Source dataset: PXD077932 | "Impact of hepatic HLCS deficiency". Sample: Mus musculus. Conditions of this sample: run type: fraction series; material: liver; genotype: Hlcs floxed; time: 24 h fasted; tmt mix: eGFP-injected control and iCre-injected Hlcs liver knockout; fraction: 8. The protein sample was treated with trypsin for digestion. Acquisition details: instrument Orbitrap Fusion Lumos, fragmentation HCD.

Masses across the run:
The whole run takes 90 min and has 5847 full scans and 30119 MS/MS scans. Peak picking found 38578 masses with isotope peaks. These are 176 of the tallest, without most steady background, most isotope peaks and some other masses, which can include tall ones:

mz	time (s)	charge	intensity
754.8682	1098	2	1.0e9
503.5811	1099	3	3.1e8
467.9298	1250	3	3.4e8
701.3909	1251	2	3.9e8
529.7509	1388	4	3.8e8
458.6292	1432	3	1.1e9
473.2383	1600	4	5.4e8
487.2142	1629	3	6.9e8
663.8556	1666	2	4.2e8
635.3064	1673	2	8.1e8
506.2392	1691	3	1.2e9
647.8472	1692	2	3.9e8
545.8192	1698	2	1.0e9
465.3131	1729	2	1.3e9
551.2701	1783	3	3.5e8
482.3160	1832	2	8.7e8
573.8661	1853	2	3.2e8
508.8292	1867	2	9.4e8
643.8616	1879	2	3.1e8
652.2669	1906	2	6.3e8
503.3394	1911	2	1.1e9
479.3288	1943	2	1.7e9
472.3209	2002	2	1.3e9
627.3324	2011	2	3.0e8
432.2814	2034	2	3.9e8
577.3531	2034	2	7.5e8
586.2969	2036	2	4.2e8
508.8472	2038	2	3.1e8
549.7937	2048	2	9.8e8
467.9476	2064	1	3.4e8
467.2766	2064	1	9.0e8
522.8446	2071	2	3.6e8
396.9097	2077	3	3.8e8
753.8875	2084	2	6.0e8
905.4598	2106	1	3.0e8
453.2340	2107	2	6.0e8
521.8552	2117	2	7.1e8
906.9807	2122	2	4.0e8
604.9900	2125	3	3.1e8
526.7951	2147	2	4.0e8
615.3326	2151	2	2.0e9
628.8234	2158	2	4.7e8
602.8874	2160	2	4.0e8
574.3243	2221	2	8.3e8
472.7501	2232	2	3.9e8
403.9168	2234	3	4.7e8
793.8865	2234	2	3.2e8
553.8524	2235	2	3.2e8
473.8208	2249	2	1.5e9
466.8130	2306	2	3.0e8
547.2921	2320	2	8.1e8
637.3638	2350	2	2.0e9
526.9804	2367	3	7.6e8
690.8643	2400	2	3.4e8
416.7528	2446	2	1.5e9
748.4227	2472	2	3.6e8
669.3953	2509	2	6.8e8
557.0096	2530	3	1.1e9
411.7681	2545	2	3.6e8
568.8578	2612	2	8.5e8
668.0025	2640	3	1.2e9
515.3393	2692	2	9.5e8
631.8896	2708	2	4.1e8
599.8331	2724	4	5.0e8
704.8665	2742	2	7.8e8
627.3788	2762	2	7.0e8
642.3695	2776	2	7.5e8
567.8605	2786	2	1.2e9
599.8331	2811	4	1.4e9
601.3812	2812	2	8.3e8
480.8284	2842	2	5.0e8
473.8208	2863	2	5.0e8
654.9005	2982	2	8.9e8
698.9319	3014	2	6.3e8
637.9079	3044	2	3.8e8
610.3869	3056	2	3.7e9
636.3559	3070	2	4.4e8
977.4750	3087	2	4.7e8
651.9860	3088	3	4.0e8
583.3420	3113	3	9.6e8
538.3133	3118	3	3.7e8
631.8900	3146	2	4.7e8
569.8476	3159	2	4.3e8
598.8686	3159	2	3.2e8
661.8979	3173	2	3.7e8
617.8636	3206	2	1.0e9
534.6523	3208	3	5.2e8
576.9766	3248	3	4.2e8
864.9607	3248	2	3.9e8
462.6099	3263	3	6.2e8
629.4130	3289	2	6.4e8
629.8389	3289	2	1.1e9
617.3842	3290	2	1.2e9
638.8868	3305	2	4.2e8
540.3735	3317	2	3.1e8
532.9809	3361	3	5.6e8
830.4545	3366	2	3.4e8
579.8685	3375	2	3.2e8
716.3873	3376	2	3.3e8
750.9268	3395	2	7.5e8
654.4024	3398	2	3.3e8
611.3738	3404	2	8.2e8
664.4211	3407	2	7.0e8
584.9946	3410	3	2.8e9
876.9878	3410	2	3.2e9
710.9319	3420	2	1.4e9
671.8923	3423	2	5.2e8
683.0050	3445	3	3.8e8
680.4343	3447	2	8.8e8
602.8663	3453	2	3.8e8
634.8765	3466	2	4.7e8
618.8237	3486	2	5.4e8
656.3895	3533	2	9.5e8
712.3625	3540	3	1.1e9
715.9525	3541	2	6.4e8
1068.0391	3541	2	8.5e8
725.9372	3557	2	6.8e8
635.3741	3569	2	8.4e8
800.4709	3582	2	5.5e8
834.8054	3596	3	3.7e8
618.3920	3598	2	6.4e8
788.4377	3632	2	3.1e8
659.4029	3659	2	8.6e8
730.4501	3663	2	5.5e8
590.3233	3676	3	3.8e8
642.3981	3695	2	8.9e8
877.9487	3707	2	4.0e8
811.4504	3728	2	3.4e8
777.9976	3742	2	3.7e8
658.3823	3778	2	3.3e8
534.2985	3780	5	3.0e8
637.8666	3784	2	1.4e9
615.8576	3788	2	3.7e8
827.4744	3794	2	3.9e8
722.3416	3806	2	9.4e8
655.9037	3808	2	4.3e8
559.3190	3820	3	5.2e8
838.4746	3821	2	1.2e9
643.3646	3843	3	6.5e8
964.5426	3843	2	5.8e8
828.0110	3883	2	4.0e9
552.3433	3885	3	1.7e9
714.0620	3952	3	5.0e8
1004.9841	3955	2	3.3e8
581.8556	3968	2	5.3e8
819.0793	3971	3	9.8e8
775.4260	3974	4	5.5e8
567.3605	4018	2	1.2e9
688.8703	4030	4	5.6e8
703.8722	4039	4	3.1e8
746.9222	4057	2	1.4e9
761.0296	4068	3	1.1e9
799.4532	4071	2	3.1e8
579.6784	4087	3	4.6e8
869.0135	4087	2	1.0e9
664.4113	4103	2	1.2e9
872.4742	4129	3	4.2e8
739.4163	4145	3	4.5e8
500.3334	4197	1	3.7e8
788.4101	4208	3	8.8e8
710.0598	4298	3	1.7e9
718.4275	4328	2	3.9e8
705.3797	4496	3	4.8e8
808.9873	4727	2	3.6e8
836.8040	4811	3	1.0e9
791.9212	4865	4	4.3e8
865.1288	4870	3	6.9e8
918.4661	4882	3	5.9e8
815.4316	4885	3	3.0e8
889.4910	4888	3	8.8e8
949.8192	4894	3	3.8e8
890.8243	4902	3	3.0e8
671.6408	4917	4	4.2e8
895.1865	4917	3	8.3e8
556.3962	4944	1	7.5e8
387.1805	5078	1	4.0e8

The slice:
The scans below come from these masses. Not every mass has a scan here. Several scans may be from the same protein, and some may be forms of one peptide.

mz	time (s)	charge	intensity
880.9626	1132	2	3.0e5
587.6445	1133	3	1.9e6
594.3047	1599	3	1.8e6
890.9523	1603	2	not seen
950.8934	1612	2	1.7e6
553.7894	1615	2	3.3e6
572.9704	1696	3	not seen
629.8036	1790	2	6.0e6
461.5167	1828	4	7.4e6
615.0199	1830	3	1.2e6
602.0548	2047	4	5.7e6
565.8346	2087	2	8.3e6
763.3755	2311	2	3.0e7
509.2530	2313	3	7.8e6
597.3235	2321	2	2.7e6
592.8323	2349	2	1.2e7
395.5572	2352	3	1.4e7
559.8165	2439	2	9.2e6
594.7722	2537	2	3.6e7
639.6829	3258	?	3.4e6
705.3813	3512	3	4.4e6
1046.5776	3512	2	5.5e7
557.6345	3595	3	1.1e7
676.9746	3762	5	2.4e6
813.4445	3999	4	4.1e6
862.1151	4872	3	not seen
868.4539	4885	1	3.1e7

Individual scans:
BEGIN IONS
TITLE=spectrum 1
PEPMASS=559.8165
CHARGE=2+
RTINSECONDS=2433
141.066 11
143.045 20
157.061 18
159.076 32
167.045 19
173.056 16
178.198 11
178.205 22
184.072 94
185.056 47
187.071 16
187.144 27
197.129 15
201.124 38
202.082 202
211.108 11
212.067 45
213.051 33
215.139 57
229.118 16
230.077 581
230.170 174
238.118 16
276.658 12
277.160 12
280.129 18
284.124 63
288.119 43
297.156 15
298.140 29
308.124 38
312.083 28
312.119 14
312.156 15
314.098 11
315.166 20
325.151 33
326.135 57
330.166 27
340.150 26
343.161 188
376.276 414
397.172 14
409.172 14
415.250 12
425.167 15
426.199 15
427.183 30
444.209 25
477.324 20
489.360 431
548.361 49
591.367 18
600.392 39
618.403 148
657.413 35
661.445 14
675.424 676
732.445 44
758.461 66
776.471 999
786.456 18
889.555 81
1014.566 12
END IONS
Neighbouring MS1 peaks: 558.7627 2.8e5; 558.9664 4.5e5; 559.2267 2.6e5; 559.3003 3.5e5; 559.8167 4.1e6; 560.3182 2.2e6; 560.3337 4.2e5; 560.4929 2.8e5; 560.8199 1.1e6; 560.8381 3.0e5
Peak identities:
* 141.066 = internal TG-H2O
* 159.076 = internal TG
* 187.071 = internal GE
* 187.144 = internal IT-CO
* 197.129 = internal IT-H2O
* 201.124 = internal DI-CO
* 202.082 = a_2
* 212.067 = b_2-H2O
* 213.051 = b_2-NH3
* 215.139 = internal IT
* 229.118 = internal DI
* 230.077 = b_2
* 230.170 = whole tag
* 288.119 = internal TGE
* 312.156 = internal DIT-H2O
* 315.166 = a_3
* 325.151 = b_3-H2O
* 326.135 = b_3-NH3
* 330.166 = internal DIT
* 343.161 = b_3
* 376.276 = y_1
* 426.199 = b_4-H2O
* 427.183 = b_4-NH3
* 444.209 = b_4
* 489.360 = y_2
* 600.392 = y_3-H2O
* 618.403 = y_3
* 657.413 = y_4-H2O
* 675.424 = y_4
* 758.461 = y_5-H2O
* 776.471 = y_5
* 889.555 = y_6
Best match: NDITGELK[TMT6plex]
Est. probability: 99%
From: NAD(P)H dehydrogenase [quinone] 1 (Nqo1, Q64669)

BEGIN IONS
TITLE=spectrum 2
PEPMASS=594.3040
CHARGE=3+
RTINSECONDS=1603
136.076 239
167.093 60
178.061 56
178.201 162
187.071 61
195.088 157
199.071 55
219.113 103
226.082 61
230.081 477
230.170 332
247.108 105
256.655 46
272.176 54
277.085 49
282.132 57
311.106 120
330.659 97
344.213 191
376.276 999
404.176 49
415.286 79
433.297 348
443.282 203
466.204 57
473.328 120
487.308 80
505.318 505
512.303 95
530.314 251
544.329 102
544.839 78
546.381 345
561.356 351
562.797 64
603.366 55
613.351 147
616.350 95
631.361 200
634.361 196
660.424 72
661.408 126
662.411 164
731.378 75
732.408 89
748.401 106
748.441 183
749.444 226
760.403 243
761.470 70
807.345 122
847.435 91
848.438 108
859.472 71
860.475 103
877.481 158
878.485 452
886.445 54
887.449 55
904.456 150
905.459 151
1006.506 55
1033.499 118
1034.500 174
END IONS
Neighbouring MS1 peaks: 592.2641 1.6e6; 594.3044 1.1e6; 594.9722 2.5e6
Peak identities:
* 230.170 = whole tag
* 344.213 = b_1
* 376.276 = y_1
* 415.286 = a_2
* 443.282 = b_2
* 487.308 = y_2-H2O
* 505.318 = y_2
* 512.303 = b_3-H2O
* 530.314 = b_3
* 603.366 = a_4
* 613.351 = b_4-H2O
* 616.350 = y_3-H2O
* 631.361 = b_4
* 634.361 = y_3
* 731.378 = y_4-NH3
* 732.408 = a_5
* 748.401 = y_4
* 760.403 = b_5
* 847.435 = b_6
* 886.445 = b_7-H2O
* 887.449 = b_7-H2O iso1
* 904.456 = b_7
* 905.459 = b_7 iso1
* 1033.499 = b_8
Best match: [TMT6plex]-NVSTESGENEEK[TMT6plex]
Est. probability: 99%
From: C-Jun-amino-terminal kinase-interacting protein 4 (Spag9, Q58A65)

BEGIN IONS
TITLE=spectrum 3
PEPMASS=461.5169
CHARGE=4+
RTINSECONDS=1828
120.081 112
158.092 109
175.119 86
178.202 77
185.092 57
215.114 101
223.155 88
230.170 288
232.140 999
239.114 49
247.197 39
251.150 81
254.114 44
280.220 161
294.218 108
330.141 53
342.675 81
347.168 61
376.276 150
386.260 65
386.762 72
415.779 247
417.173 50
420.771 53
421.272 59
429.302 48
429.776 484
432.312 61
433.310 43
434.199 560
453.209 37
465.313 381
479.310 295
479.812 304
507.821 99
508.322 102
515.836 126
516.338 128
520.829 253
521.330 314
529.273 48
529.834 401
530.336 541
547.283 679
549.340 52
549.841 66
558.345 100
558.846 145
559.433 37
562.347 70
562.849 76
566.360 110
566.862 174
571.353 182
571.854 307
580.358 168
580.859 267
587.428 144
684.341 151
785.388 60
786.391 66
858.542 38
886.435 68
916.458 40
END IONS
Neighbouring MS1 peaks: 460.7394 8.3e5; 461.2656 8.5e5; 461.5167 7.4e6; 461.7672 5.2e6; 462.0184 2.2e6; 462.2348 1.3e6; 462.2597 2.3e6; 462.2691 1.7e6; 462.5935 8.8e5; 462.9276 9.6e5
Peak identities:
* 158.092 = y_1-NH3
* 175.119 = y_1
* 185.092 = internal PS
* 215.114 = y_2-NH3
* 223.155 = internal HL-CO
* 230.170 = whole tag
* 232.140 = y_2
* 239.114 = internal TH
* 251.150 = internal HL
* 294.218 = b_1++
* 330.141 = y_3-NH3
* 342.675 = y_6++
* 347.168 = y_3
* 386.260 = b_3++
* 417.173 = y_4-NH3
* 420.771 = b_4-H2O++
* 429.776 = b_4++
* 434.199 = y_4
* 453.209 = internal HLSD
* 479.310 = b_5++
* 479.812 = b_5++ iso1
* 520.829 = b_6-H2O++
* 521.330 = b_6-H2O++ iso1
* 529.273 = y_5-H2O
* 529.834 = b_6++
* 547.283 = y_5
* 559.433 = a_1
* 571.353 = b_7-H2O++
* 580.358 = b_7++
* 587.428 = b_1
* 684.341 = y_6
* 785.388 = y_7
* 858.542 = b_4
* 886.435 = y_8
Best match: [TMT6plex]-K[TMT6plex]PSSVTTHLSDGR
Est. probability: 99%
From: Neutral alpha-glucosidase C (Ganc, Q8BVW0)

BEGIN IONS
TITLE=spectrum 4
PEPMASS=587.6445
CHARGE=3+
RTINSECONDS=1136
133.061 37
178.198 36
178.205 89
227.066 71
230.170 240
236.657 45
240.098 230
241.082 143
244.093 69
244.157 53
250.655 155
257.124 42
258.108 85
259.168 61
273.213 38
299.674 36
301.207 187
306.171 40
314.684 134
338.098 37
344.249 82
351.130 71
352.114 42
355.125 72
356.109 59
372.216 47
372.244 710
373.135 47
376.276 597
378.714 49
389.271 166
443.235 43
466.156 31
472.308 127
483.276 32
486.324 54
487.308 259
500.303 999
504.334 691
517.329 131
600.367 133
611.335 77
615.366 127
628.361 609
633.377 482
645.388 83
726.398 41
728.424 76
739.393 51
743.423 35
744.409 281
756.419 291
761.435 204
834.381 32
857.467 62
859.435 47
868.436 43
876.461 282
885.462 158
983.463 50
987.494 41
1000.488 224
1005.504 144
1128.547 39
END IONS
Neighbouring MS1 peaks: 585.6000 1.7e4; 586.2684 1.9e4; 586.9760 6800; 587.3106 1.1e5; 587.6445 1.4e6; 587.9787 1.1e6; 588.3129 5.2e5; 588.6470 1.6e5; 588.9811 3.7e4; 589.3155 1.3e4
Peak identities:
* 230.170 = whole tag
* 240.098 = internal QE-H2O
* 244.093 = internal DQ
* 244.157 = y_2-NH3++
* 257.124 = internal QQ
* 258.108 = internal QE
* 273.213 = a_1
* 301.207 = b_1
* 344.249 = a_2
* 355.125 = internal QED-H2O
* 372.216 = y_4-H2O++
* 372.244 = b_2
* 373.135 = internal QED
* 376.276 = y_1
* 472.308 = a_3
* 483.276 = b_3-NH3
* 486.324 = y_2-H2O
* 487.308 = y_2-NH3
* 500.303 = b_3
* 504.334 = y_2
* 600.367 = a_4
* 611.335 = b_4-NH3
* 615.366 = y_3-H2O
* 628.361 = b_4
* 633.377 = y_3
* 728.424 = a_5
* 739.393 = b_5-NH3
* 743.423 = y_4-H2O
* 744.409 = y_4-NH3
* 756.419 = b_5
* 761.435 = y_4
* 857.467 = a_6
* 859.435 = y_5-NH3
* 868.436 = b_6-NH3
* 876.461 = y_5
* 885.462 = b_6
* 983.463 = b_7-NH3
* 987.494 = y_6-H2O
* 1000.488 = b_7
* 1005.504 = y_6
* 1128.547 = b_8
Best match: [TMT6plex]-AAQQQEDQEQK[TMT6plex]
Est. probability: 99%
From: Immunoglobulin-binding protein 1 (Igbp1, Q61249)

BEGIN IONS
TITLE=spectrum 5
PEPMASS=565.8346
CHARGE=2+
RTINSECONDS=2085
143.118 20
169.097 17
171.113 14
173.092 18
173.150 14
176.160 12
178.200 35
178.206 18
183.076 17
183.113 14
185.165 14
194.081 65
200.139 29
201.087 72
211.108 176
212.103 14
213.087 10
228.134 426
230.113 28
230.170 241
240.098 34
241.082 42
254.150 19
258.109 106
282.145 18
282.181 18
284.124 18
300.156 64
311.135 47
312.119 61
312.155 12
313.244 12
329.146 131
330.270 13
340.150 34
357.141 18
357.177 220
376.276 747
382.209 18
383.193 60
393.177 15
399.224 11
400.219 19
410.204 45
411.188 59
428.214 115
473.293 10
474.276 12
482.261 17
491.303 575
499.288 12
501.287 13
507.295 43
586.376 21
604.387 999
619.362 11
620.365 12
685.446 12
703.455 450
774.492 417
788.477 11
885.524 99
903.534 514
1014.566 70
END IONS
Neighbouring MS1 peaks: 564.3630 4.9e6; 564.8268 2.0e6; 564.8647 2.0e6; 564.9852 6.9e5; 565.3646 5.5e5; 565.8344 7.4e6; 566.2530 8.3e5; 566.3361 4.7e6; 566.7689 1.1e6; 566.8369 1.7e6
Peak identities:
* 143.118 = internal AV-CO
* 171.113 = internal AV
* 173.092 = internal EA-CO
* 183.076 = internal EA-H2O
* 200.139 = a_2
* 201.087 = internal EA
* 211.108 = b_2-NH3
* 228.134 = b_2
* 230.113 = internal QE-CO
* 230.170 = whole tag
* 240.098 = internal QE-H2O
* 258.109 = internal QE
* 282.145 = internal EAV-H2O
* 300.156 = internal EAV
* 311.135 = internal QEA-H2O
* 329.146 = internal QEA
* 340.150 = b_3-NH3
* 357.177 = b_3
* 376.276 = y_1
* 399.224 = internal AVLD
* 400.219 = a_4
* 410.204 = b_4-H2O
* 411.188 = b_4-NH3
* 428.214 = b_4
* 473.293 = y_2-H2O
* 474.276 = y_2-NH3
* 491.303 = y_2
* 507.295 = y_7-H2O++
* 586.376 = y_3-H2O
* 604.387 = y_3
* 685.446 = y_4-H2O
* 703.455 = y_4
* 774.492 = y_5
* 885.524 = y_6-H2O
* 903.534 = y_6
* 1014.566 = y_7-NH3
Best match: VQEAVLDK[TMT6plex]
Est. probability: 99%
From: Golgi phosphoprotein 3 (Golph3, Q9CRA5)

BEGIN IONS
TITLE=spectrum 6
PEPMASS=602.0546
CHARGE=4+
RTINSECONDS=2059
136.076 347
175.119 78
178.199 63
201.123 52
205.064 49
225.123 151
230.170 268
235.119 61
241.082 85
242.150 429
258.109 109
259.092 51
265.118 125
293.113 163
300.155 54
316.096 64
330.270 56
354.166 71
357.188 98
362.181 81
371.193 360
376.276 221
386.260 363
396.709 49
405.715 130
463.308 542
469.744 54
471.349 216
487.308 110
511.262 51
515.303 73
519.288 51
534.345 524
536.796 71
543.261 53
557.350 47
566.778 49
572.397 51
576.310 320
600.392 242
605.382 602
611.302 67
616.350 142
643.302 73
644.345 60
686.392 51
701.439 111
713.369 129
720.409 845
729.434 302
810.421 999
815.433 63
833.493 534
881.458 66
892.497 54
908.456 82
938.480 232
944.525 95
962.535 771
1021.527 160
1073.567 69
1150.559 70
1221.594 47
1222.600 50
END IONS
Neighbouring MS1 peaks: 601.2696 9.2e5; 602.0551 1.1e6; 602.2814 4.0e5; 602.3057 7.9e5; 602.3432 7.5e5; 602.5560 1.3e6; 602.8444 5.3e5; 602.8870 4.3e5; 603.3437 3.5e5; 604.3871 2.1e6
Peak identities:
* 136.076 = immonium Y
* 175.119 = y_1
* 230.170 = whole tag
* 300.155 = internal EVA
* 357.188 = y_7++
* 396.709 = y_8-H2O++
* 405.715 = y_8++
* 469.744 = y_10++
* 471.349 = b_2
* 511.262 = y_11-CH4SO++
* 519.288 = y_5
* 543.261 = y_11++
* 572.397 = a_3
* 576.310 = y_6
* 600.392 = b_3
* 611.302 = y_13-CH4SO++
* 616.350 = internal K[TMT6plex]EE
* 643.302 = y_13++
* 701.439 = a_4
* 713.369 = y_7
* 729.434 = b_4
* 810.421 = y_8
* 881.458 = y_9
* 892.497 = b_5
* 938.480 = y_10
* 1150.559 = y_12-CH4SO
* 1221.594 = y_13-CH4SO
* 1222.600 = y_13-CH4SO iso1
Best match: IK[TMT6plex]EEYEVAEM[Oxidation]GAPHGSASVR
Est. probability: 99%
From: Interferon-induced transmembrane protein 3 (Ifitm3, Q9CQW9)

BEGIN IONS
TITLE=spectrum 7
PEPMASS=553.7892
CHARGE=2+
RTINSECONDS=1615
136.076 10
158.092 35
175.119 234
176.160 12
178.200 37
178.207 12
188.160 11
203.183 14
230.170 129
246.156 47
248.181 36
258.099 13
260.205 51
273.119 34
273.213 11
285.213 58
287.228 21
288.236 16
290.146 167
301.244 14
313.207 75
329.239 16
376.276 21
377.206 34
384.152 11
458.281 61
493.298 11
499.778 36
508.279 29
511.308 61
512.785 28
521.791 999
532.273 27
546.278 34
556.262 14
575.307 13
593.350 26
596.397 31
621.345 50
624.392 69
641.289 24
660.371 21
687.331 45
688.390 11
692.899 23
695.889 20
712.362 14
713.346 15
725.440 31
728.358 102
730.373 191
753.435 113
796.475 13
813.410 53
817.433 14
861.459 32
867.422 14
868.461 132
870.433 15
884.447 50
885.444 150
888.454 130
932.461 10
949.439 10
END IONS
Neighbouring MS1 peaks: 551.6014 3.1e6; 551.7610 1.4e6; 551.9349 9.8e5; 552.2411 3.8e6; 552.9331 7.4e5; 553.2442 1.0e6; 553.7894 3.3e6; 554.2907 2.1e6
Peak identities:
* 158.092 = y_1-NH3
* 175.119 = y_1
* 230.170 = whole tag
* 273.119 = y_2-NH3
* 290.146 = y_2
* 377.206 = b_1
* 511.308 = b_3-CH4SO
* 521.791 = p-CH4SO++
* 532.273 = y_4
* 556.262 = internal PTLED
* 575.307 = b_3
* 624.392 = b_4-CH4SO
* 688.390 = b_4
* 712.362 = y_6-H2O
* 713.346 = y_6-NH3
* 730.373 = y_6
* 753.435 = b_5-CH4SO
* 817.433 = b_5
* 868.461 = b_6-CH4SO
* 932.461 = b_6
Best match: [TMT6plex]-M[Oxidation]PTLEDR
Est. probability: 99%
From: Cytochrome P450 2F2 (Cyp2f2, P33267)

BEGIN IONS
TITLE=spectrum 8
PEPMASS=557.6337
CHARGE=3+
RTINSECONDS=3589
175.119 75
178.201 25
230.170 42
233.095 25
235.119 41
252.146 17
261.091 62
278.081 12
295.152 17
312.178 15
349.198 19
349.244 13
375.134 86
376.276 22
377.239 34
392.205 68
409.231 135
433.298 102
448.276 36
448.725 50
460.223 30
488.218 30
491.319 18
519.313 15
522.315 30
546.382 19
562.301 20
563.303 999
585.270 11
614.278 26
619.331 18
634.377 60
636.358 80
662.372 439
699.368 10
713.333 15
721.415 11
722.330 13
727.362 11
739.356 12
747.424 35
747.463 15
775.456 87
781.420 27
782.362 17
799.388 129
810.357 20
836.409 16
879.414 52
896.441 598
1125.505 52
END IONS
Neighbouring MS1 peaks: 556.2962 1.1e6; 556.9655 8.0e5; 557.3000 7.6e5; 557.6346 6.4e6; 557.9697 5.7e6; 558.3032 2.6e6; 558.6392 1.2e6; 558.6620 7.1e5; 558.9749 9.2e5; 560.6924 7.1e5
Peak identities:
* 175.119 = y_1
* 230.170 = whole tag
* 233.095 = internal PM[Dioxidation]-CO
* 235.119 = internal PH
* 261.091 = internal PM[Dioxidation]
* 278.081 = internal M[Dioxidation]N
* 295.152 = y_2-NH3
* 312.178 = y_2
* 349.244 = a_1
* 375.134 = internal PM[Dioxidation]N
* 377.239 = b_1
* 392.205 = y_3-NH3
* 409.231 = y_3
* 448.276 = b_2
* 448.725 = y_7++
* 488.218 = internal IPM[Dioxidation]N
* 522.315 = y_4
* 563.303 = b_3
* 585.270 = internal PM[Dioxidation]NLP
* 619.331 = y_5-NH3
* 634.377 = a_4
* 636.358 = y_5
* 662.372 = b_4
* 722.330 = internal PM[Dioxidation]NLPH
* 747.463 = a_5
* 775.456 = b_5
* 782.362 = y_6-NH3
* 799.388 = y_6
* 879.414 = y_7-NH3
* 896.441 = y_7
Best match: [TMT6plex]-FADVIPM[Dioxidation]NLPHR
Est. probability: 90%
From: Cytochrome P450 2F2 (Cyp2f2, P33267)

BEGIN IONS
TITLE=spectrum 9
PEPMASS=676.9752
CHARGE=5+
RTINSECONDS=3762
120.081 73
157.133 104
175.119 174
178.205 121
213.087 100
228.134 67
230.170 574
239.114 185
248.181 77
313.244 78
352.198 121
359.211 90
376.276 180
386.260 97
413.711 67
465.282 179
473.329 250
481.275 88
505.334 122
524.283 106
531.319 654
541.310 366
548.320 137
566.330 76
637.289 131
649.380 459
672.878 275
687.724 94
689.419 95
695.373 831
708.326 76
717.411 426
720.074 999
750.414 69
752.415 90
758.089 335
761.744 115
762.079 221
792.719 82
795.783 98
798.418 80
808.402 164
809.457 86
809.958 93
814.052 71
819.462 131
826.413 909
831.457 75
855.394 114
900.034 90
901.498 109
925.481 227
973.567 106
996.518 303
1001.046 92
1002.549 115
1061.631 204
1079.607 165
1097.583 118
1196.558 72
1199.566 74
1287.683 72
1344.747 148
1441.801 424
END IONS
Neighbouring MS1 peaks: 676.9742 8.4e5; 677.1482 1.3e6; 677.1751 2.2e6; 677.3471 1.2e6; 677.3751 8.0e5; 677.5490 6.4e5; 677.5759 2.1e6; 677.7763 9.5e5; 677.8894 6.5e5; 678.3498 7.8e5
Peak identities:
* 120.081 = immonium F
* 175.119 = y_1
* 213.087 = internal PD
* 228.134 = internal LN
* 230.170 = whole tag
* 239.114 = b_2
* 352.198 = b_3
* 413.711 = b_7++
* 465.282 = b_4
* 481.275 = y_11+++
* 505.334 = internal FK[TMT6plex]
* 524.283 = y_5-NH3
* 531.319 = y_7++
* 541.310 = y_5
* 548.320 = b_5-H2O
* 566.330 = b_5
* 649.380 = y_13+++
* 672.878 = y_10++
* 687.724 = y_14+++
* 695.373 = b_6
* 717.411 = internal PDFK[TMT6plex]
* 720.074 = y_15+++
* 758.089 = y_16+++
* 795.783 = y_17+++
* 798.418 = a_7
* 808.402 = b_7-H2O
* 819.462 = y_18+++
* 826.413 = b_7
* 900.034 = y_12++
* 901.498 = internal PPADYK[TMT6plex]
* 925.481 = b_8
* 973.567 = y_13++
* 996.518 = b_9
* 1061.631 = y_7
* 1079.607 = y_15++
* 1344.747 = y_10
* 1441.801 = y_11
Best match: HTLITEMVALNPDFK[TMT6plex]PPADYK[TMT6plex]PPATR
Est. probability: 99%
From: Splicing factor 1 (Sf1, Q64213)

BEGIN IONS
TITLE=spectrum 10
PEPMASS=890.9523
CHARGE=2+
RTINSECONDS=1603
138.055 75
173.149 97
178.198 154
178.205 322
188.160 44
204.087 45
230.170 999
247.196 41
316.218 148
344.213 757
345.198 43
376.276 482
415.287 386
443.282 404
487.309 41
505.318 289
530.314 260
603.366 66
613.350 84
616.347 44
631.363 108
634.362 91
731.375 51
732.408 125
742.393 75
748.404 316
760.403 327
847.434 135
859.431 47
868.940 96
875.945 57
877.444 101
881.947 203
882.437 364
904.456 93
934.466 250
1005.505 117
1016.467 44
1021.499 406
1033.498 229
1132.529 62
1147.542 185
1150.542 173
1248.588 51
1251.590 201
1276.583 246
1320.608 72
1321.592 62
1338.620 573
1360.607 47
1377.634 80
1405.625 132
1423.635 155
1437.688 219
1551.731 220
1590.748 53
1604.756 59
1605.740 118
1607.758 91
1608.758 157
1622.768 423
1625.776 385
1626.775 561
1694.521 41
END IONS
Same neutral mass as scan 2, in a different charge state and at about the same time. Recurring here: scan 2's b_5, b_6, b_7, b_8, y_1, y_2, y_3 and y_4.
Peak identities:
* 230.170 = whole tag
* 316.218 = a_1
* 344.213 = b_1
* 376.276 = y_1
* 415.287 = a_2
* 443.282 = b_2
* 487.309 = y_2-H2O
* 505.318 = y_2
* 530.314 = b_3
* 603.366 = a_4
* 613.350 = b_4-H2O
* 616.347 = y_3-H2O
* 631.363 = b_4
* 634.362 = y_3
* 731.375 = y_4-NH3
* 732.408 = a_5
* 742.393 = b_5-H2O
* 748.404 = y_4
* 760.403 = b_5
* 847.434 = b_6
* 859.431 = y_5-H2O
* 877.444 = y_5
* 881.947 = p-H2O++
* 882.437 = p-NH3++
* 904.456 = b_7
* 934.466 = y_6
* 1005.505 = a_8
* 1016.467 = b_8-NH3
* 1021.499 = y_7
* 1033.498 = b_8
* 1132.529 = y_8-H2O
* 1147.542 = b_9
* 1150.542 = y_8
* 1248.588 = a_10
* 1251.590 = y_9
* 1276.583 = b_10
* 1320.608 = y_10-H2O
* 1321.592 = y_10-NH3
* 1338.620 = y_10
* 1377.634 = a_11
* 1405.625 = b_11
* 1437.688 = y_11
Best match: [TMT6plex]-NVSTESGENEEK[TMT6plex]
Est. probability: 99%
From: C-Jun-amino-terminal kinase-interacting protein 4 (Spag9, Q58A65)

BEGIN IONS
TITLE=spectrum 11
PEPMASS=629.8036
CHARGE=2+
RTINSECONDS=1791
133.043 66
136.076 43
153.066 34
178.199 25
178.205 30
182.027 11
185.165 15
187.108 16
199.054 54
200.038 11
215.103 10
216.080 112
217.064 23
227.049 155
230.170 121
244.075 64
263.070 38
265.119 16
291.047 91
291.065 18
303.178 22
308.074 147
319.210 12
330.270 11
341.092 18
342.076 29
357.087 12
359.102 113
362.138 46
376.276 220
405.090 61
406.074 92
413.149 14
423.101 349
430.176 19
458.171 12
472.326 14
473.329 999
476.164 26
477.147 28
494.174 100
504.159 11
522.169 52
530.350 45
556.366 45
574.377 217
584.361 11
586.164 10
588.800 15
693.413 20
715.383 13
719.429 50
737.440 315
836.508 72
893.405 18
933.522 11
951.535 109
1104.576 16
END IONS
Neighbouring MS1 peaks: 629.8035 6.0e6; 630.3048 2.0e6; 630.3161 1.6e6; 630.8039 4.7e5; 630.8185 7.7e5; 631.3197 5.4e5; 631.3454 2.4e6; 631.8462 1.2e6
Peak identities:
* 133.043 = a_1
* 136.076 = immonium Y
* 187.108 = internal DV-CO
* 215.103 = internal DV
* 230.170 = whole tag
* 244.075 = b_2-CH4SO
* 263.070 = internal M[Oxidation]D
* 265.119 = internal YT
* 308.074 = b_2
* 359.102 = b_3-CH4SO
* 362.138 = internal M[Oxidation]DV
* 376.276 = y_1
* 405.090 = b_3-H2O
* 423.101 = b_3
* 458.171 = b_4-CH4SO
* 473.329 = y_2
* 494.174 = a_4
* 504.159 = b_4-H2O
* 522.169 = b_4
* 556.366 = y_3-H2O
* 574.377 = y_3
* 719.429 = y_4-H2O
* 737.440 = y_4
* 836.508 = y_5
* 933.522 = y_6-H2O
* 951.535 = y_6
Best match: C[Carbamidomethyl]M[Oxidation]DVYTPK[TMT6plex]
Est. probability: 99%
From: Casein kinase II subunit beta (Csnk2b, P67871)

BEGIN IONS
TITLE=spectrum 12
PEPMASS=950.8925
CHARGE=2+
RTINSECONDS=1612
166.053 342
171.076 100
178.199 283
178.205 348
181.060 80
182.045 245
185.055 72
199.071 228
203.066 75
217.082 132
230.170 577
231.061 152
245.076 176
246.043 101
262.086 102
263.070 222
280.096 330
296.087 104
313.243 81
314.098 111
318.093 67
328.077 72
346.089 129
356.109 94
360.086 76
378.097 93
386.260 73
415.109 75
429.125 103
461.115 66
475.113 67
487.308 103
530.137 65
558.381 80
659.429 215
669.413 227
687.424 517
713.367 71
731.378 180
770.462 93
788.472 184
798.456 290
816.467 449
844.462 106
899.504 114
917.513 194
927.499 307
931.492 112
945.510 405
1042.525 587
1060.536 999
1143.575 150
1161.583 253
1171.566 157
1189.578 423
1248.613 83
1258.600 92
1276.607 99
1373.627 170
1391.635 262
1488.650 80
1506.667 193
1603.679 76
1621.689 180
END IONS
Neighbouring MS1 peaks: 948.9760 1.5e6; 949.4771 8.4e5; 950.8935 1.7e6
Peak identities:
* 166.053 = y_1
* 185.055 = internal SD-H2O
* 199.071 = b_2-H2O
* 203.066 = internal SD
* 217.082 = b_2
* 230.170 = whole tag
* 231.061 = internal DD
* 245.076 = internal ED
* 262.086 = y_2-H2O
* 263.070 = y_2-NH3
* 280.096 = y_2
* 318.093 = internal SDD
* 346.089 = internal DDD
* 378.097 = y_3-NH3
* 487.308 = internal K[TMT6plex]E
* 558.381 = internal SLK[TMT6plex]
* 659.429 = a_4
* 669.413 = b_4-H2O
* 687.424 = b_4
* 731.378 = internal K[TMT6plex]EED
* 788.472 = a_5
* 798.456 = b_5-H2O
* 816.467 = b_5
* 917.513 = a_6
* 927.499 = b_6-H2O
* 945.510 = b_6
* 1042.525 = b_7-H2O
* 1060.536 = b_7
* 1161.583 = a_8
* 1171.566 = b_8-H2O
* 1189.578 = b_8
* 1248.613 = a_9
* 1258.600 = b_9-H2O
* 1276.607 = b_9
* 1373.627 = b_10-H2O
* 1391.635 = b_10
* 1488.650 = b_11-H2O
* 1506.667 = b_11
* 1603.679 = b_12-H2O
* 1621.689 = b_12
Best match: ESLK[TMT6plex]EEDESDDDNM[Oxidation]
Est. probability: 99%
From: Proteasome subunit alpha type-3 (Psma3, O70435)

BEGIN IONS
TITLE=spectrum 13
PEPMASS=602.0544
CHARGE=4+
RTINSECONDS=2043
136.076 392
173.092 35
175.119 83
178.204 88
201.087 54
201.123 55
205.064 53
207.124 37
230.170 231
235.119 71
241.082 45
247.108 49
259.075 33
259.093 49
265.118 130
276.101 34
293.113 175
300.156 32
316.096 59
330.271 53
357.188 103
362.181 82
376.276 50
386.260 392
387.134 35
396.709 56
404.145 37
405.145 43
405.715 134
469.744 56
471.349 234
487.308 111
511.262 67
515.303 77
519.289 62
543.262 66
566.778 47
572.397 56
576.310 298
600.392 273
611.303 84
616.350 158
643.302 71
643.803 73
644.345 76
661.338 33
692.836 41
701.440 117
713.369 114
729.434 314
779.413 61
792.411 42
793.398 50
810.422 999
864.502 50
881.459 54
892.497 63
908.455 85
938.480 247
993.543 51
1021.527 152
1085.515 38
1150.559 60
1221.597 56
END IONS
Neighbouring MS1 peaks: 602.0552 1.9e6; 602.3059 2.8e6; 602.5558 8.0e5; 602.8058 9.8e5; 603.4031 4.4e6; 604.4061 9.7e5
Same precursor as scan 6 and at about the same time. Recurring here: scan 6's y_7++, y_8, y_8++, y_9, y_10, y_10++, y_11++ and y_13++.
Peak identities:
* 136.076 = immonium Y
* 173.092 = internal AE-CO
* 175.119 = y_1
* 201.087 = internal AE
* 205.064 = internal M[Oxidation]G
* 207.124 = internal PH-CO
* 230.170 = whole tag
* 235.119 = internal PH
* 241.082 = internal EE-H2O
* 259.093 = internal EE
* 265.118 = internal EY-CO
* 276.101 = internal M[Oxidation]GA
* 293.113 = internal EY
* 300.156 = internal EVA
* 357.188 = y_7++
* 396.709 = y_8-H2O++
* 405.145 = internal AEM[Oxidation]G
* 405.715 = y_8++
* 469.744 = y_10++
* 471.349 = b_2
* 487.308 = internal K[TMT6plex]E
* 511.262 = y_11-CH4SO++
* 519.289 = y_5
* 543.262 = y_11++
* 572.397 = a_3
* 576.310 = y_6
* 600.392 = b_3
* 611.303 = y_13-CH4SO++
* 616.350 = internal K[TMT6plex]EE
* 643.302 = y_13++
* 643.803 = y_13++ iso1
* 692.836 = y_14++
* 701.440 = a_4
* 713.369 = y_7
* 729.434 = b_4
* 779.413 = internal K[TMT6plex]EEY
* 792.411 = y_8-H2O
* 793.398 = y_8-NH3
* 810.422 = y_8
* 864.502 = a_5
* 881.459 = y_9
* 892.497 = b_5
* 938.480 = y_10
* 1085.515 = y_11
* 1150.559 = y_12-CH4SO
* 1221.597 = y_13-CH4SO
Best match: IK[TMT6plex]EEYEVAEM[Oxidation]GAPHGSASVR
Est. probability: 99%
From: Interferon-induced transmembrane protein 3 (Ifitm3, Q9CQW9)

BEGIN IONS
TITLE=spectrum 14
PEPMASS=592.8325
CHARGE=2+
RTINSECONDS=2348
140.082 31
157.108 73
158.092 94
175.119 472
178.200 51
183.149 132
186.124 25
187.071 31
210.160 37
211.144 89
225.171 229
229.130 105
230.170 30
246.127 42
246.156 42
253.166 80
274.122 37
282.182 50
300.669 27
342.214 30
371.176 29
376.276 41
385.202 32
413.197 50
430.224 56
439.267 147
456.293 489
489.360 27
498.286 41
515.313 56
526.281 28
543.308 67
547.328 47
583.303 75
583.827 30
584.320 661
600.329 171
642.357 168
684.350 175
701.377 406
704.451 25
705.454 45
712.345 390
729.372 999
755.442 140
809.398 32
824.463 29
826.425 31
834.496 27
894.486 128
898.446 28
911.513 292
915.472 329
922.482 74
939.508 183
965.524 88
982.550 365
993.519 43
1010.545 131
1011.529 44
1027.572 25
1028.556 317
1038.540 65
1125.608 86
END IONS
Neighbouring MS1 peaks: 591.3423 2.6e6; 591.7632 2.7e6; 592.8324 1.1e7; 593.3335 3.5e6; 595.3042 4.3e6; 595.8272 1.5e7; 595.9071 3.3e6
Peak identities:
* 157.108 = y_1-H2O
* 158.092 = y_1-NH3
* 175.119 = y_1
* 183.149 = internal PL-CO
* 187.071 = internal GE
* 211.144 = internal PL
* 229.130 = y_2-NH3
* 246.127 = internal LC[Carbamidomethyl]-CO
* 246.156 = y_2
* 253.166 = b_2-NH3
* 274.122 = internal LC[Carbamidomethyl]
* 282.182 = internal PLA
* 300.669 = b_5++
* 342.214 = y_3-NH3
* 413.197 = b_3-NH3
* 430.224 = b_3
* 439.267 = y_4-NH3
* 456.293 = y_4
* 515.313 = a_4
* 526.281 = b_4-NH3
* 543.308 = b_4
* 583.303 = b_5-NH3
* 583.827 = p-H2O++
* 584.320 = p-NH3++
* 600.329 = b_5
* 642.357 = y_6
* 701.377 = a_6
* 712.345 = b_6-NH3
* 729.372 = b_6
* 755.442 = y_7
* 809.398 = b_7-NH3
* 826.425 = b_7
* 898.446 = y_8-NH3
* 911.513 = a_8
* 915.472 = y_8
* 922.482 = b_8-NH3
* 939.508 = b_8
* 982.550 = a_9
* 993.519 = b_9-NH3
* 1010.545 = b_9
* 1011.529 = y_9-NH3
* 1028.556 = y_9
Best match: RLC[Carbamidomethyl]LGEPLAR
Est. probability: 99%
From: Cytochrome P450 2F2 (Cyp2f2, P33267)

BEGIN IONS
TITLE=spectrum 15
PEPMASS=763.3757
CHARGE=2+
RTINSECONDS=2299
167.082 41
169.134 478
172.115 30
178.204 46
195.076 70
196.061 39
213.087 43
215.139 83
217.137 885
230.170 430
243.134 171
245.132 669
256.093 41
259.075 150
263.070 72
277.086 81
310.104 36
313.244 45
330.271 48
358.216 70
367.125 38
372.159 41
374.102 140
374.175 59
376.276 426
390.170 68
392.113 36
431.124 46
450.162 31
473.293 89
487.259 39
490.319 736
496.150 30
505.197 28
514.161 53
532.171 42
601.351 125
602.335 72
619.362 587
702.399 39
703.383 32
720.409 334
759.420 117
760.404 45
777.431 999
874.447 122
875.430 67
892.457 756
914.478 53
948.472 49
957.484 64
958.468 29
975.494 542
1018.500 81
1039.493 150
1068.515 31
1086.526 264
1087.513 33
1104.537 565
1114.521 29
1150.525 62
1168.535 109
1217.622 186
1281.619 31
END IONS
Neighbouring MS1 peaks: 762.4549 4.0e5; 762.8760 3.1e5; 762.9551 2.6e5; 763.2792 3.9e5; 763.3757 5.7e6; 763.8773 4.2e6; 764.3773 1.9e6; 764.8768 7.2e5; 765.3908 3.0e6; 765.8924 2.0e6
Peak identities:
* 215.139 = internal IE-CO
* 217.137 = a_2
* 230.170 = whole tag
* 243.134 = internal IE
* 245.132 = b_2
* 259.075 = internal EM[Oxidation]-H2O
* 263.070 = internal M[Oxidation]D
* 277.086 = internal EM[Oxidation]
* 358.216 = b_3
* 372.159 = internal IEM[Oxidation]-H2O
* 374.102 = internal EM[Oxidation]D-H2O
* 374.175 = internal MIE
* 376.276 = y_1
* 390.170 = internal IEM[Oxidation]
* 392.113 = internal EM[Oxidation]D
* 473.293 = y_2-NH3
* 487.259 = b_4
* 490.319 = y_2
* 505.197 = internal IEM[Oxidation]D
* 601.351 = y_3-H2O
* 602.335 = y_3-NH3
* 619.362 = y_3
* 702.399 = y_4-H2O
* 703.383 = y_4-NH3
* 720.409 = y_4
* 759.420 = y_5-H2O
* 760.404 = y_5-NH3
* 777.431 = y_5
* 874.447 = y_6-H2O
* 875.430 = y_6-NH3
* 892.457 = y_6
* 975.494 = y_7-CH4SO
* 1039.493 = y_7
* 1104.537 = y_8-CH4SO
* 1150.525 = y_8-H2O
* 1168.535 = y_8
* 1217.622 = y_9-CH4SO
* 1281.619 = y_9
Best match: LMIEM[Oxidation]DGTENK[TMT6plex]
Est. probability: 99%
From: Alpha-enolase (Eno1, P17182)

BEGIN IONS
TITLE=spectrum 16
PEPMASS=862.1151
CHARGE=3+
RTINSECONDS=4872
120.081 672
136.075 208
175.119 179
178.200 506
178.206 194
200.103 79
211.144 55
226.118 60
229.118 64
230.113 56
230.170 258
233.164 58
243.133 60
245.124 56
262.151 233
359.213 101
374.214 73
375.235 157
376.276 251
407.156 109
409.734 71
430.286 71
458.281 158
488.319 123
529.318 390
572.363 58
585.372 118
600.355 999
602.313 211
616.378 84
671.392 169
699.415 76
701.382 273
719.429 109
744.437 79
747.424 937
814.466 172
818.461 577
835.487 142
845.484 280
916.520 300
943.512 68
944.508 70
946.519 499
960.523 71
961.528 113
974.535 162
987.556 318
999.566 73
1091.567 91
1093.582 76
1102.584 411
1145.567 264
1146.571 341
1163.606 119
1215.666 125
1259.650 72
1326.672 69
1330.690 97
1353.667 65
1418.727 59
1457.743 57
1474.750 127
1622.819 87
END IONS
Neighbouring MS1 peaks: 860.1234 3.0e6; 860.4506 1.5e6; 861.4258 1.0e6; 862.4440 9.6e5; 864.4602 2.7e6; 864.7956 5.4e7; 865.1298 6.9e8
Peak identities:
* 120.081 = immonium F
* 136.075 = immonium Y
* 175.119 = y_1
* 230.170 = whole tag
* 245.124 = y_2-NH3
* 262.151 = y_2
* 375.235 = y_3
* 488.319 = y_4
* 585.372 = y_5
* 602.313 = b_3
* 699.415 = y_6
* 701.382 = b_4
* 814.466 = b_5
* 943.512 = b_6
* 944.508 = b_6 iso1
* 960.523 = y_8
* 961.528 = y_8 iso1
* 1091.567 = y_9
* 1145.567 = b_8
* 1146.571 = b_8 iso1
* 1474.750 = b_11-H2O
Best match: [TMT6plex]-GWEVLESDLYAMNFNPIISR at M+1
Est. probability: 90%
From: NAD(P)H dehydrogenase [quinone] 1 (Nqo1, Q64669)

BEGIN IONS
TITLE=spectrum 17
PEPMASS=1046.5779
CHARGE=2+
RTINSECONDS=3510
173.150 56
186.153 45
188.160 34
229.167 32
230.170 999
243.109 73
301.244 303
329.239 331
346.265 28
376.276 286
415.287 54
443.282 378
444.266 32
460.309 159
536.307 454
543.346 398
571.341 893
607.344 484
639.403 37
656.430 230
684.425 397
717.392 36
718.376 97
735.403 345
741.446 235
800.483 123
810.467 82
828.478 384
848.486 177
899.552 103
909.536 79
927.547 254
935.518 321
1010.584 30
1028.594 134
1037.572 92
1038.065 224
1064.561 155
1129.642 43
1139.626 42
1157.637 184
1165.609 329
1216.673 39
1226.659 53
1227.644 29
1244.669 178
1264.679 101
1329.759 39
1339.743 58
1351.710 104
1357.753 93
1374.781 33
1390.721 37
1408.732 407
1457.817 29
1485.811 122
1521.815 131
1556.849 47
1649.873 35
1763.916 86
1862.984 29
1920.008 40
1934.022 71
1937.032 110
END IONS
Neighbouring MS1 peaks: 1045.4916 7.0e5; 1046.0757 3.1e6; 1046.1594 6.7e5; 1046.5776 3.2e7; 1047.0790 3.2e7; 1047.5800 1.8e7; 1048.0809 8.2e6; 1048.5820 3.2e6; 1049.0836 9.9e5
Peak identities:
* 230.170 = whole tag
* 243.109 = internal NQ
* 301.244 = a_1
* 329.239 = b_1
* 376.276 = y_1
* 415.287 = a_2
* 443.282 = b_2
* 536.307 = y_2
* 543.346 = a_3
* 571.341 = b_3
* 607.344 = y_3
* 656.430 = a_4
* 684.425 = b_4
* 717.392 = y_4-H2O
* 718.376 = y_4-NH3
* 735.403 = y_4
* 741.446 = b_5
* 800.483 = a_6
* 810.467 = b_6-H2O
* 828.478 = b_6
* 848.486 = y_5
* 899.552 = a_7
* 909.536 = b_7-H2O
* 927.547 = b_7
* 935.518 = y_6
* 1010.584 = b_8-H2O
* 1028.594 = b_8
* 1037.572 = p-H2O++
* 1038.065 = p-NH3++
* 1064.561 = y_7
* 1129.642 = a_9
* 1139.626 = b_9-H2O
* 1157.637 = b_9
* 1165.609 = y_8
* 1216.673 = a_10
* 1226.659 = b_10-H2O
* 1227.644 = b_10-NH3
* 1244.669 = b_10
* 1264.679 = y_9
* 1329.759 = a_11
* 1339.743 = b_11-H2O
* 1351.710 = y_10
* 1357.753 = b_11
* 1390.721 = y_11-H2O
* 1408.732 = y_11
* 1457.817 = a_12
* 1485.811 = b_12
* 1521.815 = y_12
* 1556.849 = b_13
* 1649.873 = y_13
* 1763.916 = y_14
Best match: [TMT6plex]-VNQIGSVTESLQAC[Carbamidomethyl]K[TMT6plex]
Est. probability: 65%
Runners-up: [TMT6plex]-VNQIGSVTESIQAC[Carbamidomethyl]K[TMT6plex] (30%)
I/L variants: identical fragment masses.
From: Alpha-enolase (Eno1, P17182) (or a close relative)

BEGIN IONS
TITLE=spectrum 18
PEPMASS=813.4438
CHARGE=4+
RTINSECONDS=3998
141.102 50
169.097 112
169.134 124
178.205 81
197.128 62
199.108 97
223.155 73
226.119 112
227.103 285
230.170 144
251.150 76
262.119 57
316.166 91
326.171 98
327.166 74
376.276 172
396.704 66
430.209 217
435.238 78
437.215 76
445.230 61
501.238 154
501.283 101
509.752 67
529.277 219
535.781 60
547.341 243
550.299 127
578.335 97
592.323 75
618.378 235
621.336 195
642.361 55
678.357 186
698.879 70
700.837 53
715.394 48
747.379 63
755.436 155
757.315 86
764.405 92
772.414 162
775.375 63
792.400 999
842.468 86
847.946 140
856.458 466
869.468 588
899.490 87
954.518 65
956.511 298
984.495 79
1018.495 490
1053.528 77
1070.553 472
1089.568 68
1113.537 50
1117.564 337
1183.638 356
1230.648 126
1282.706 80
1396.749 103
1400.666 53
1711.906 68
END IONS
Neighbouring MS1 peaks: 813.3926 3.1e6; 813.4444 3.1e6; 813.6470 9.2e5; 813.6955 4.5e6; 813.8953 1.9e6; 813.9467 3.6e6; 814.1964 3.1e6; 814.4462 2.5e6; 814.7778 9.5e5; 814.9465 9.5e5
Peak identities:
* 141.102 = internal PA-CO
* 169.097 = internal PA
* 169.134 = internal PV-CO
* 197.128 = internal PV
* 199.108 = internal PE-CO
* 223.155 = a_2
* 227.103 = internal PE
* 230.170 = whole tag
* 251.150 = b_2
* 262.119 = internal FN
* 316.166 = internal PAF
* 326.171 = internal PEV
* 376.276 = y_1
* 396.704 = b_8++
* 430.209 = internal PAFN
* 437.215 = b_4
* 445.230 = b_9++
* 501.238 = b_10-NH3++
* 509.752 = b_10++
* 529.277 = internal PAFNV
* 535.781 = y_9++
* 547.341 = y_3
* 550.299 = b_5
* 592.323 = y_10++
* 618.378 = y_4
* 621.336 = b_6
* 642.361 = internal PAFNVI
* 678.357 = b_7
* 698.879 = y_12++
* 755.436 = y_5
* 764.405 = a_8
* 772.414 = y_13++
* 775.375 = b_8-NH3
* 792.400 = b_8
* 842.468 = y_6
* 847.946 = y_15-NH3++
* 856.458 = y_15++
* 899.490 = y_7
* 954.518 = y_17++
* 956.511 = y_8
* 1018.495 = b_10
* 1053.528 = y_9-NH3
* 1070.553 = y_9
* 1089.568 = a_11
* 1117.564 = b_11
* 1183.638 = y_10
* 1230.648 = b_12
* 1282.706 = y_11
* 1396.749 = y_12
* 1711.906 = y_15
Best match: HIADLAGNPEVILPVPAFNVINGGSHAGNK[TMT6plex]
Est. probability: 99%
From: Alpha-enolase (Eno1, P17182)

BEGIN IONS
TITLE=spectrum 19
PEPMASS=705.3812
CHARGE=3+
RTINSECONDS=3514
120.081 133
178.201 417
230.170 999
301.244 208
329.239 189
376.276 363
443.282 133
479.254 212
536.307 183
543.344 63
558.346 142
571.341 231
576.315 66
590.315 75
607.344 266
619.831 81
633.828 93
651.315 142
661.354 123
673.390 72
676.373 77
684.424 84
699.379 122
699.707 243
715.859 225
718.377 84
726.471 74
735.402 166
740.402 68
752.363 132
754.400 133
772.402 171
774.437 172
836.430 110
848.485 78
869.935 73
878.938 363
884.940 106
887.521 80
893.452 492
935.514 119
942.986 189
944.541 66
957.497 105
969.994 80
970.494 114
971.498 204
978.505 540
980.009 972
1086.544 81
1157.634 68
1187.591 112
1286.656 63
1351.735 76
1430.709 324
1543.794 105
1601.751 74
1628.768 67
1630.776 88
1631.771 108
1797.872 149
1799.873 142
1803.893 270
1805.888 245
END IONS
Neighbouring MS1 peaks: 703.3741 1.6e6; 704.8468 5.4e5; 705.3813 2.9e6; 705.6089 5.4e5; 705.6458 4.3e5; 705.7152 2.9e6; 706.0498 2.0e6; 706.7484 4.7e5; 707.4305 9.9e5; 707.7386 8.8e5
Peak identities: no assignments
Best match: none found

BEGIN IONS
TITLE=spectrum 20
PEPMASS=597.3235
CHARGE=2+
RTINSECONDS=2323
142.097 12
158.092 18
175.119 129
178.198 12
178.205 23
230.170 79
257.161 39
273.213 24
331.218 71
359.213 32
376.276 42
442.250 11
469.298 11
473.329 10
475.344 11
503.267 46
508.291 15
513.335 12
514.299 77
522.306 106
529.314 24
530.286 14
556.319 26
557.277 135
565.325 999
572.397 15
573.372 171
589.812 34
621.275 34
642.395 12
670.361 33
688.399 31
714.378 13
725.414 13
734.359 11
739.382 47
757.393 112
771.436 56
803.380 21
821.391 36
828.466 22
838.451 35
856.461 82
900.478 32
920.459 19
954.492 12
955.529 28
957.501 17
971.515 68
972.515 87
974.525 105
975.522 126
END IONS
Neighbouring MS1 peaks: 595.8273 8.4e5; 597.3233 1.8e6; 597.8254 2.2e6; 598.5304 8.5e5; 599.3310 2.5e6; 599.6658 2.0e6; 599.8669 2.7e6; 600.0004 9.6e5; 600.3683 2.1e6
Peak identities:
* 158.092 = y_1-NH3
* 175.119 = y_1
* 230.170 = whole tag
* 257.161 = y_2-NH3
* 331.218 = a_1
* 359.213 = b_1
* 442.250 = b_2-CH4SO
* 557.277 = b_3-CH4SO
* 565.325 = p-CH4SO++
* 573.372 = y_5
* 621.275 = b_3
* 670.361 = b_4-CH4SO
* 688.399 = y_6
* 734.359 = b_4
* 757.393 = b_5-CH4SO
* 771.436 = y_7-CH4SO
* 803.380 = b_5-H2O
* 821.391 = b_5
* 856.461 = b_6-CH4SO
* 920.459 = b_6
* 955.529 = b_7-CH4SO
Best match: [TMT6plex]-EM[Oxidation]DLSVVR
Est. probability: 99%
From: Nuclear factor NF-kappa-B p105 subunit (Nfkb1, P25799)

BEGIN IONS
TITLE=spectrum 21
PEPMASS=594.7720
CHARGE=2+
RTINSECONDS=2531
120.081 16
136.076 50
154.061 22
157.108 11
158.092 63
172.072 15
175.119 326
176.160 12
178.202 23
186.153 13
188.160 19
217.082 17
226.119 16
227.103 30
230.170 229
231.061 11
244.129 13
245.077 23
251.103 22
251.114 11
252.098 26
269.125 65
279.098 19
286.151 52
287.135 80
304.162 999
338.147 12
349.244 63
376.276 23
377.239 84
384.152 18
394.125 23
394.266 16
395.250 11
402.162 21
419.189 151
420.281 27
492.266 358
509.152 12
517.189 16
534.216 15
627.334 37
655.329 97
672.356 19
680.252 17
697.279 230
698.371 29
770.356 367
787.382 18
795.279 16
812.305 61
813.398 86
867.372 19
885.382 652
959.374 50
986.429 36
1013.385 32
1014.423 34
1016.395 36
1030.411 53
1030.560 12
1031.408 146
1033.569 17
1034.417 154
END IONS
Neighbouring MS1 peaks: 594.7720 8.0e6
Peak identities:
* 120.081 = immonium F
* 136.076 = immonium Y
* 157.108 = y_1-H2O
* 158.092 = y_1-NH3
* 175.119 = y_1
* 217.082 = internal DE-CO
* 230.170 = whole tag
* 231.061 = internal DD
* 245.077 = internal DE
* 251.103 = internal DY-CO
* 279.098 = internal DY
* 286.151 = y_2-H2O
* 287.135 = y_2-NH3
* 304.162 = y_2
* 349.244 = a_1
* 377.239 = b_1
* 394.125 = internal DYD
* 402.162 = y_3-NH3
* 419.189 = y_3
* 492.266 = b_2
* 509.152 = internal DYDD
* 517.189 = y_4-NH3
* 534.216 = y_4
* 627.334 = a_3
* 655.329 = b_3
* 680.252 = y_5-NH3
* 697.279 = y_5
* 770.356 = b_4
* 795.279 = y_6-NH3
* 812.305 = y_6
* 867.372 = b_5-H2O
* 885.382 = b_5
* 986.429 = a_6
* 1014.423 = b_6
Best match: [TMT6plex]-FDYDDER
Est. probability: 99%
From: Cytochrome P450 2F2 (Cyp2f2, P33267)

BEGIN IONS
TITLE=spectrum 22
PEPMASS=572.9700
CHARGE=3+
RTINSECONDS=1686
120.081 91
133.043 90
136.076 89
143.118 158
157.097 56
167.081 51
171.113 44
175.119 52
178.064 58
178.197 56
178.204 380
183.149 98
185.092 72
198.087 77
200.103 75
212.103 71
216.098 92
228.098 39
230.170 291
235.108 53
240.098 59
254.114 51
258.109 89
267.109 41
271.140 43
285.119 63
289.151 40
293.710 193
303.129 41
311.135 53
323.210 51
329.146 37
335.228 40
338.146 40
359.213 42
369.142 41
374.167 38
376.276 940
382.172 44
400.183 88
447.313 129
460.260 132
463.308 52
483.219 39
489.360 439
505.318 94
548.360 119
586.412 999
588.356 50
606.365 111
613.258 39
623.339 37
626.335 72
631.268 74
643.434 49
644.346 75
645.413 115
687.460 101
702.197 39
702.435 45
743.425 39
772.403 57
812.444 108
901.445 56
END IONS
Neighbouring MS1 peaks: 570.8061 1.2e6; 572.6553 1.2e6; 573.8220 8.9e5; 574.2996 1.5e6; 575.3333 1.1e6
Peak identities:
* 157.097 = internal PS-CO
* 167.081 = internal PS-H2O
* 185.092 = internal PS
* 198.087 = b_3-H2O
* 200.103 = internal AQ
* 216.098 = b_3
* 230.170 = whole tag
* 240.098 = internal QE-H2O
* 258.109 = internal QE
* 285.119 = b_4-H2O
* 293.710 = y_3++
* 303.129 = b_4
* 311.135 = internal AQE-H2O
* 329.146 = internal AQE
* 335.228 = y_4-H2O++
* 374.167 = b_5
* 376.276 = y_1
* 400.183 = internal PSSQ
* 489.360 = y_2
* 586.412 = y_3
* 613.258 = b_7-H2O
* 631.268 = b_7
* 687.460 = y_4
Best match: AGSSAQEPSSQTPLK[TMT6plex]
Est. probability: 99%
From: C-Jun-amino-terminal kinase-interacting protein 4 (Spag9, Q58A65)

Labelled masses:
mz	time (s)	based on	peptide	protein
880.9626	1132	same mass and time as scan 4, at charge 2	[TMT6plex]-AAQQQEDQEQK[TMT6plex]	Igbp1
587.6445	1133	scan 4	[TMT6plex]-AAQQQEDQEQK[TMT6plex]	Igbp1
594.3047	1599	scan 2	[TMT6plex]-NVSTESGENEEK[TMT6plex]	Spag9
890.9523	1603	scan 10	[TMT6plex]-NVSTESGENEEK[TMT6plex]	Spag9
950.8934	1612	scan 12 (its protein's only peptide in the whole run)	ESLK[TMT6plex]EEDESDDDNM[Oxidation]	Psma3 (rests on one peptide)
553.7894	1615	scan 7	[TMT6plex]-M[Oxidation]PTLEDR	Cyp2f2
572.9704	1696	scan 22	AGSSAQEPSSQTPLK[TMT6plex]	Spag9
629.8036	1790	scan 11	C[Carbamidomethyl]M[Oxidation]DVYTPK[TMT6plex]	Csnk2b
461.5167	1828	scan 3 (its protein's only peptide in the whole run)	[TMT6plex]-K[TMT6plex]PSSVTTHLSDGR	Ganc (rests on one peptide)
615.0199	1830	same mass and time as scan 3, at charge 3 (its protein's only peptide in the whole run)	[TMT6plex]-K[TMT6plex]PSSVTTHLSDGR	Ganc (rests on one peptide)
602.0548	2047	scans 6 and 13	IK[TMT6plex]EEYEVAEM[Oxidation]GAPHGSASVR	Ifitm3
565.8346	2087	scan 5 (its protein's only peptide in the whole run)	VQEAVLDK[TMT6plex]	Golph3 (rests on one peptide)
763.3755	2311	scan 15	LMIEM[Oxidation]DGTENK[TMT6plex]	Eno1
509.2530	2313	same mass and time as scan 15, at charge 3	LMIEM[Oxidation]DGTENK[TMT6plex]	Eno1
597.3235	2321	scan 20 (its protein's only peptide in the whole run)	[TMT6plex]-EM[Oxidation]DLSVVR	Nfkb1 (rests on one peptide)
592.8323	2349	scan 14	RLC[Carbamidomethyl]LGEPLAR	Cyp2f2
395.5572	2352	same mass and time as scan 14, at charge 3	RLC[Carbamidomethyl]LGEPLAR	Cyp2f2
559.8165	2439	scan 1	NDITGELK[TMT6plex]	Nqo1
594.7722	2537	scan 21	[TMT6plex]-FDYDDER	Cyp2f2
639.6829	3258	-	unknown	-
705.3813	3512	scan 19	unknown	-
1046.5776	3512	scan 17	[TMT6plex]-VNQIGSVTESLQAC[Carbamidomethyl]K[TMT6plex] (I or L uncertain)	Eno1 (or a close relative)
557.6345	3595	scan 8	[TMT6plex]-FADVIPM[Dioxidation]NLPHR	Cyp2f2
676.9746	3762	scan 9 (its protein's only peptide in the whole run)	HTLITEMVALNPDFK[TMT6plex]PPADYK[TMT6plex]PPATR	Sf1 (rests on one peptide)
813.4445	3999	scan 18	HIADLAGNPEVILPVPAFNVINGGSHAGNK[TMT6plex]	Eno1
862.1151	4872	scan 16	[TMT6plex]-GWEVLESDLYAMNFNPIISR at M+1	Nqo1
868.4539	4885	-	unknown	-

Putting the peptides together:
- Scans 1 and 16: 2 peptides of NAD(P)H dehydrogenase [quinone] 1 (Nqo1, Q64669). These scans cover residues 34-61 of its 274 residues.
- Scans 2, 10 and 22: 2 peptides of C-Jun-amino-terminal kinase-interacting protein 4 (Spag9, Q58A65). These scans cover residues 327-338 and 1253-1267 of its 1321 residues.
- Scans 7, 8, 14 and 21: 4 peptides of Cytochrome P450 2F2 (Cyp2f2, P33267). These scans cover residues 188-194, 337-343, 359-370 and 434-443 of its 491 residues.
- Scans 15, 17 and 18: 3 peptides of Alpha-enolase (Eno1, P17182). These scans cover residues 93-103, 133-162 and 344-358 of its 434 residues. 1 of the peptides could also come from a close relative.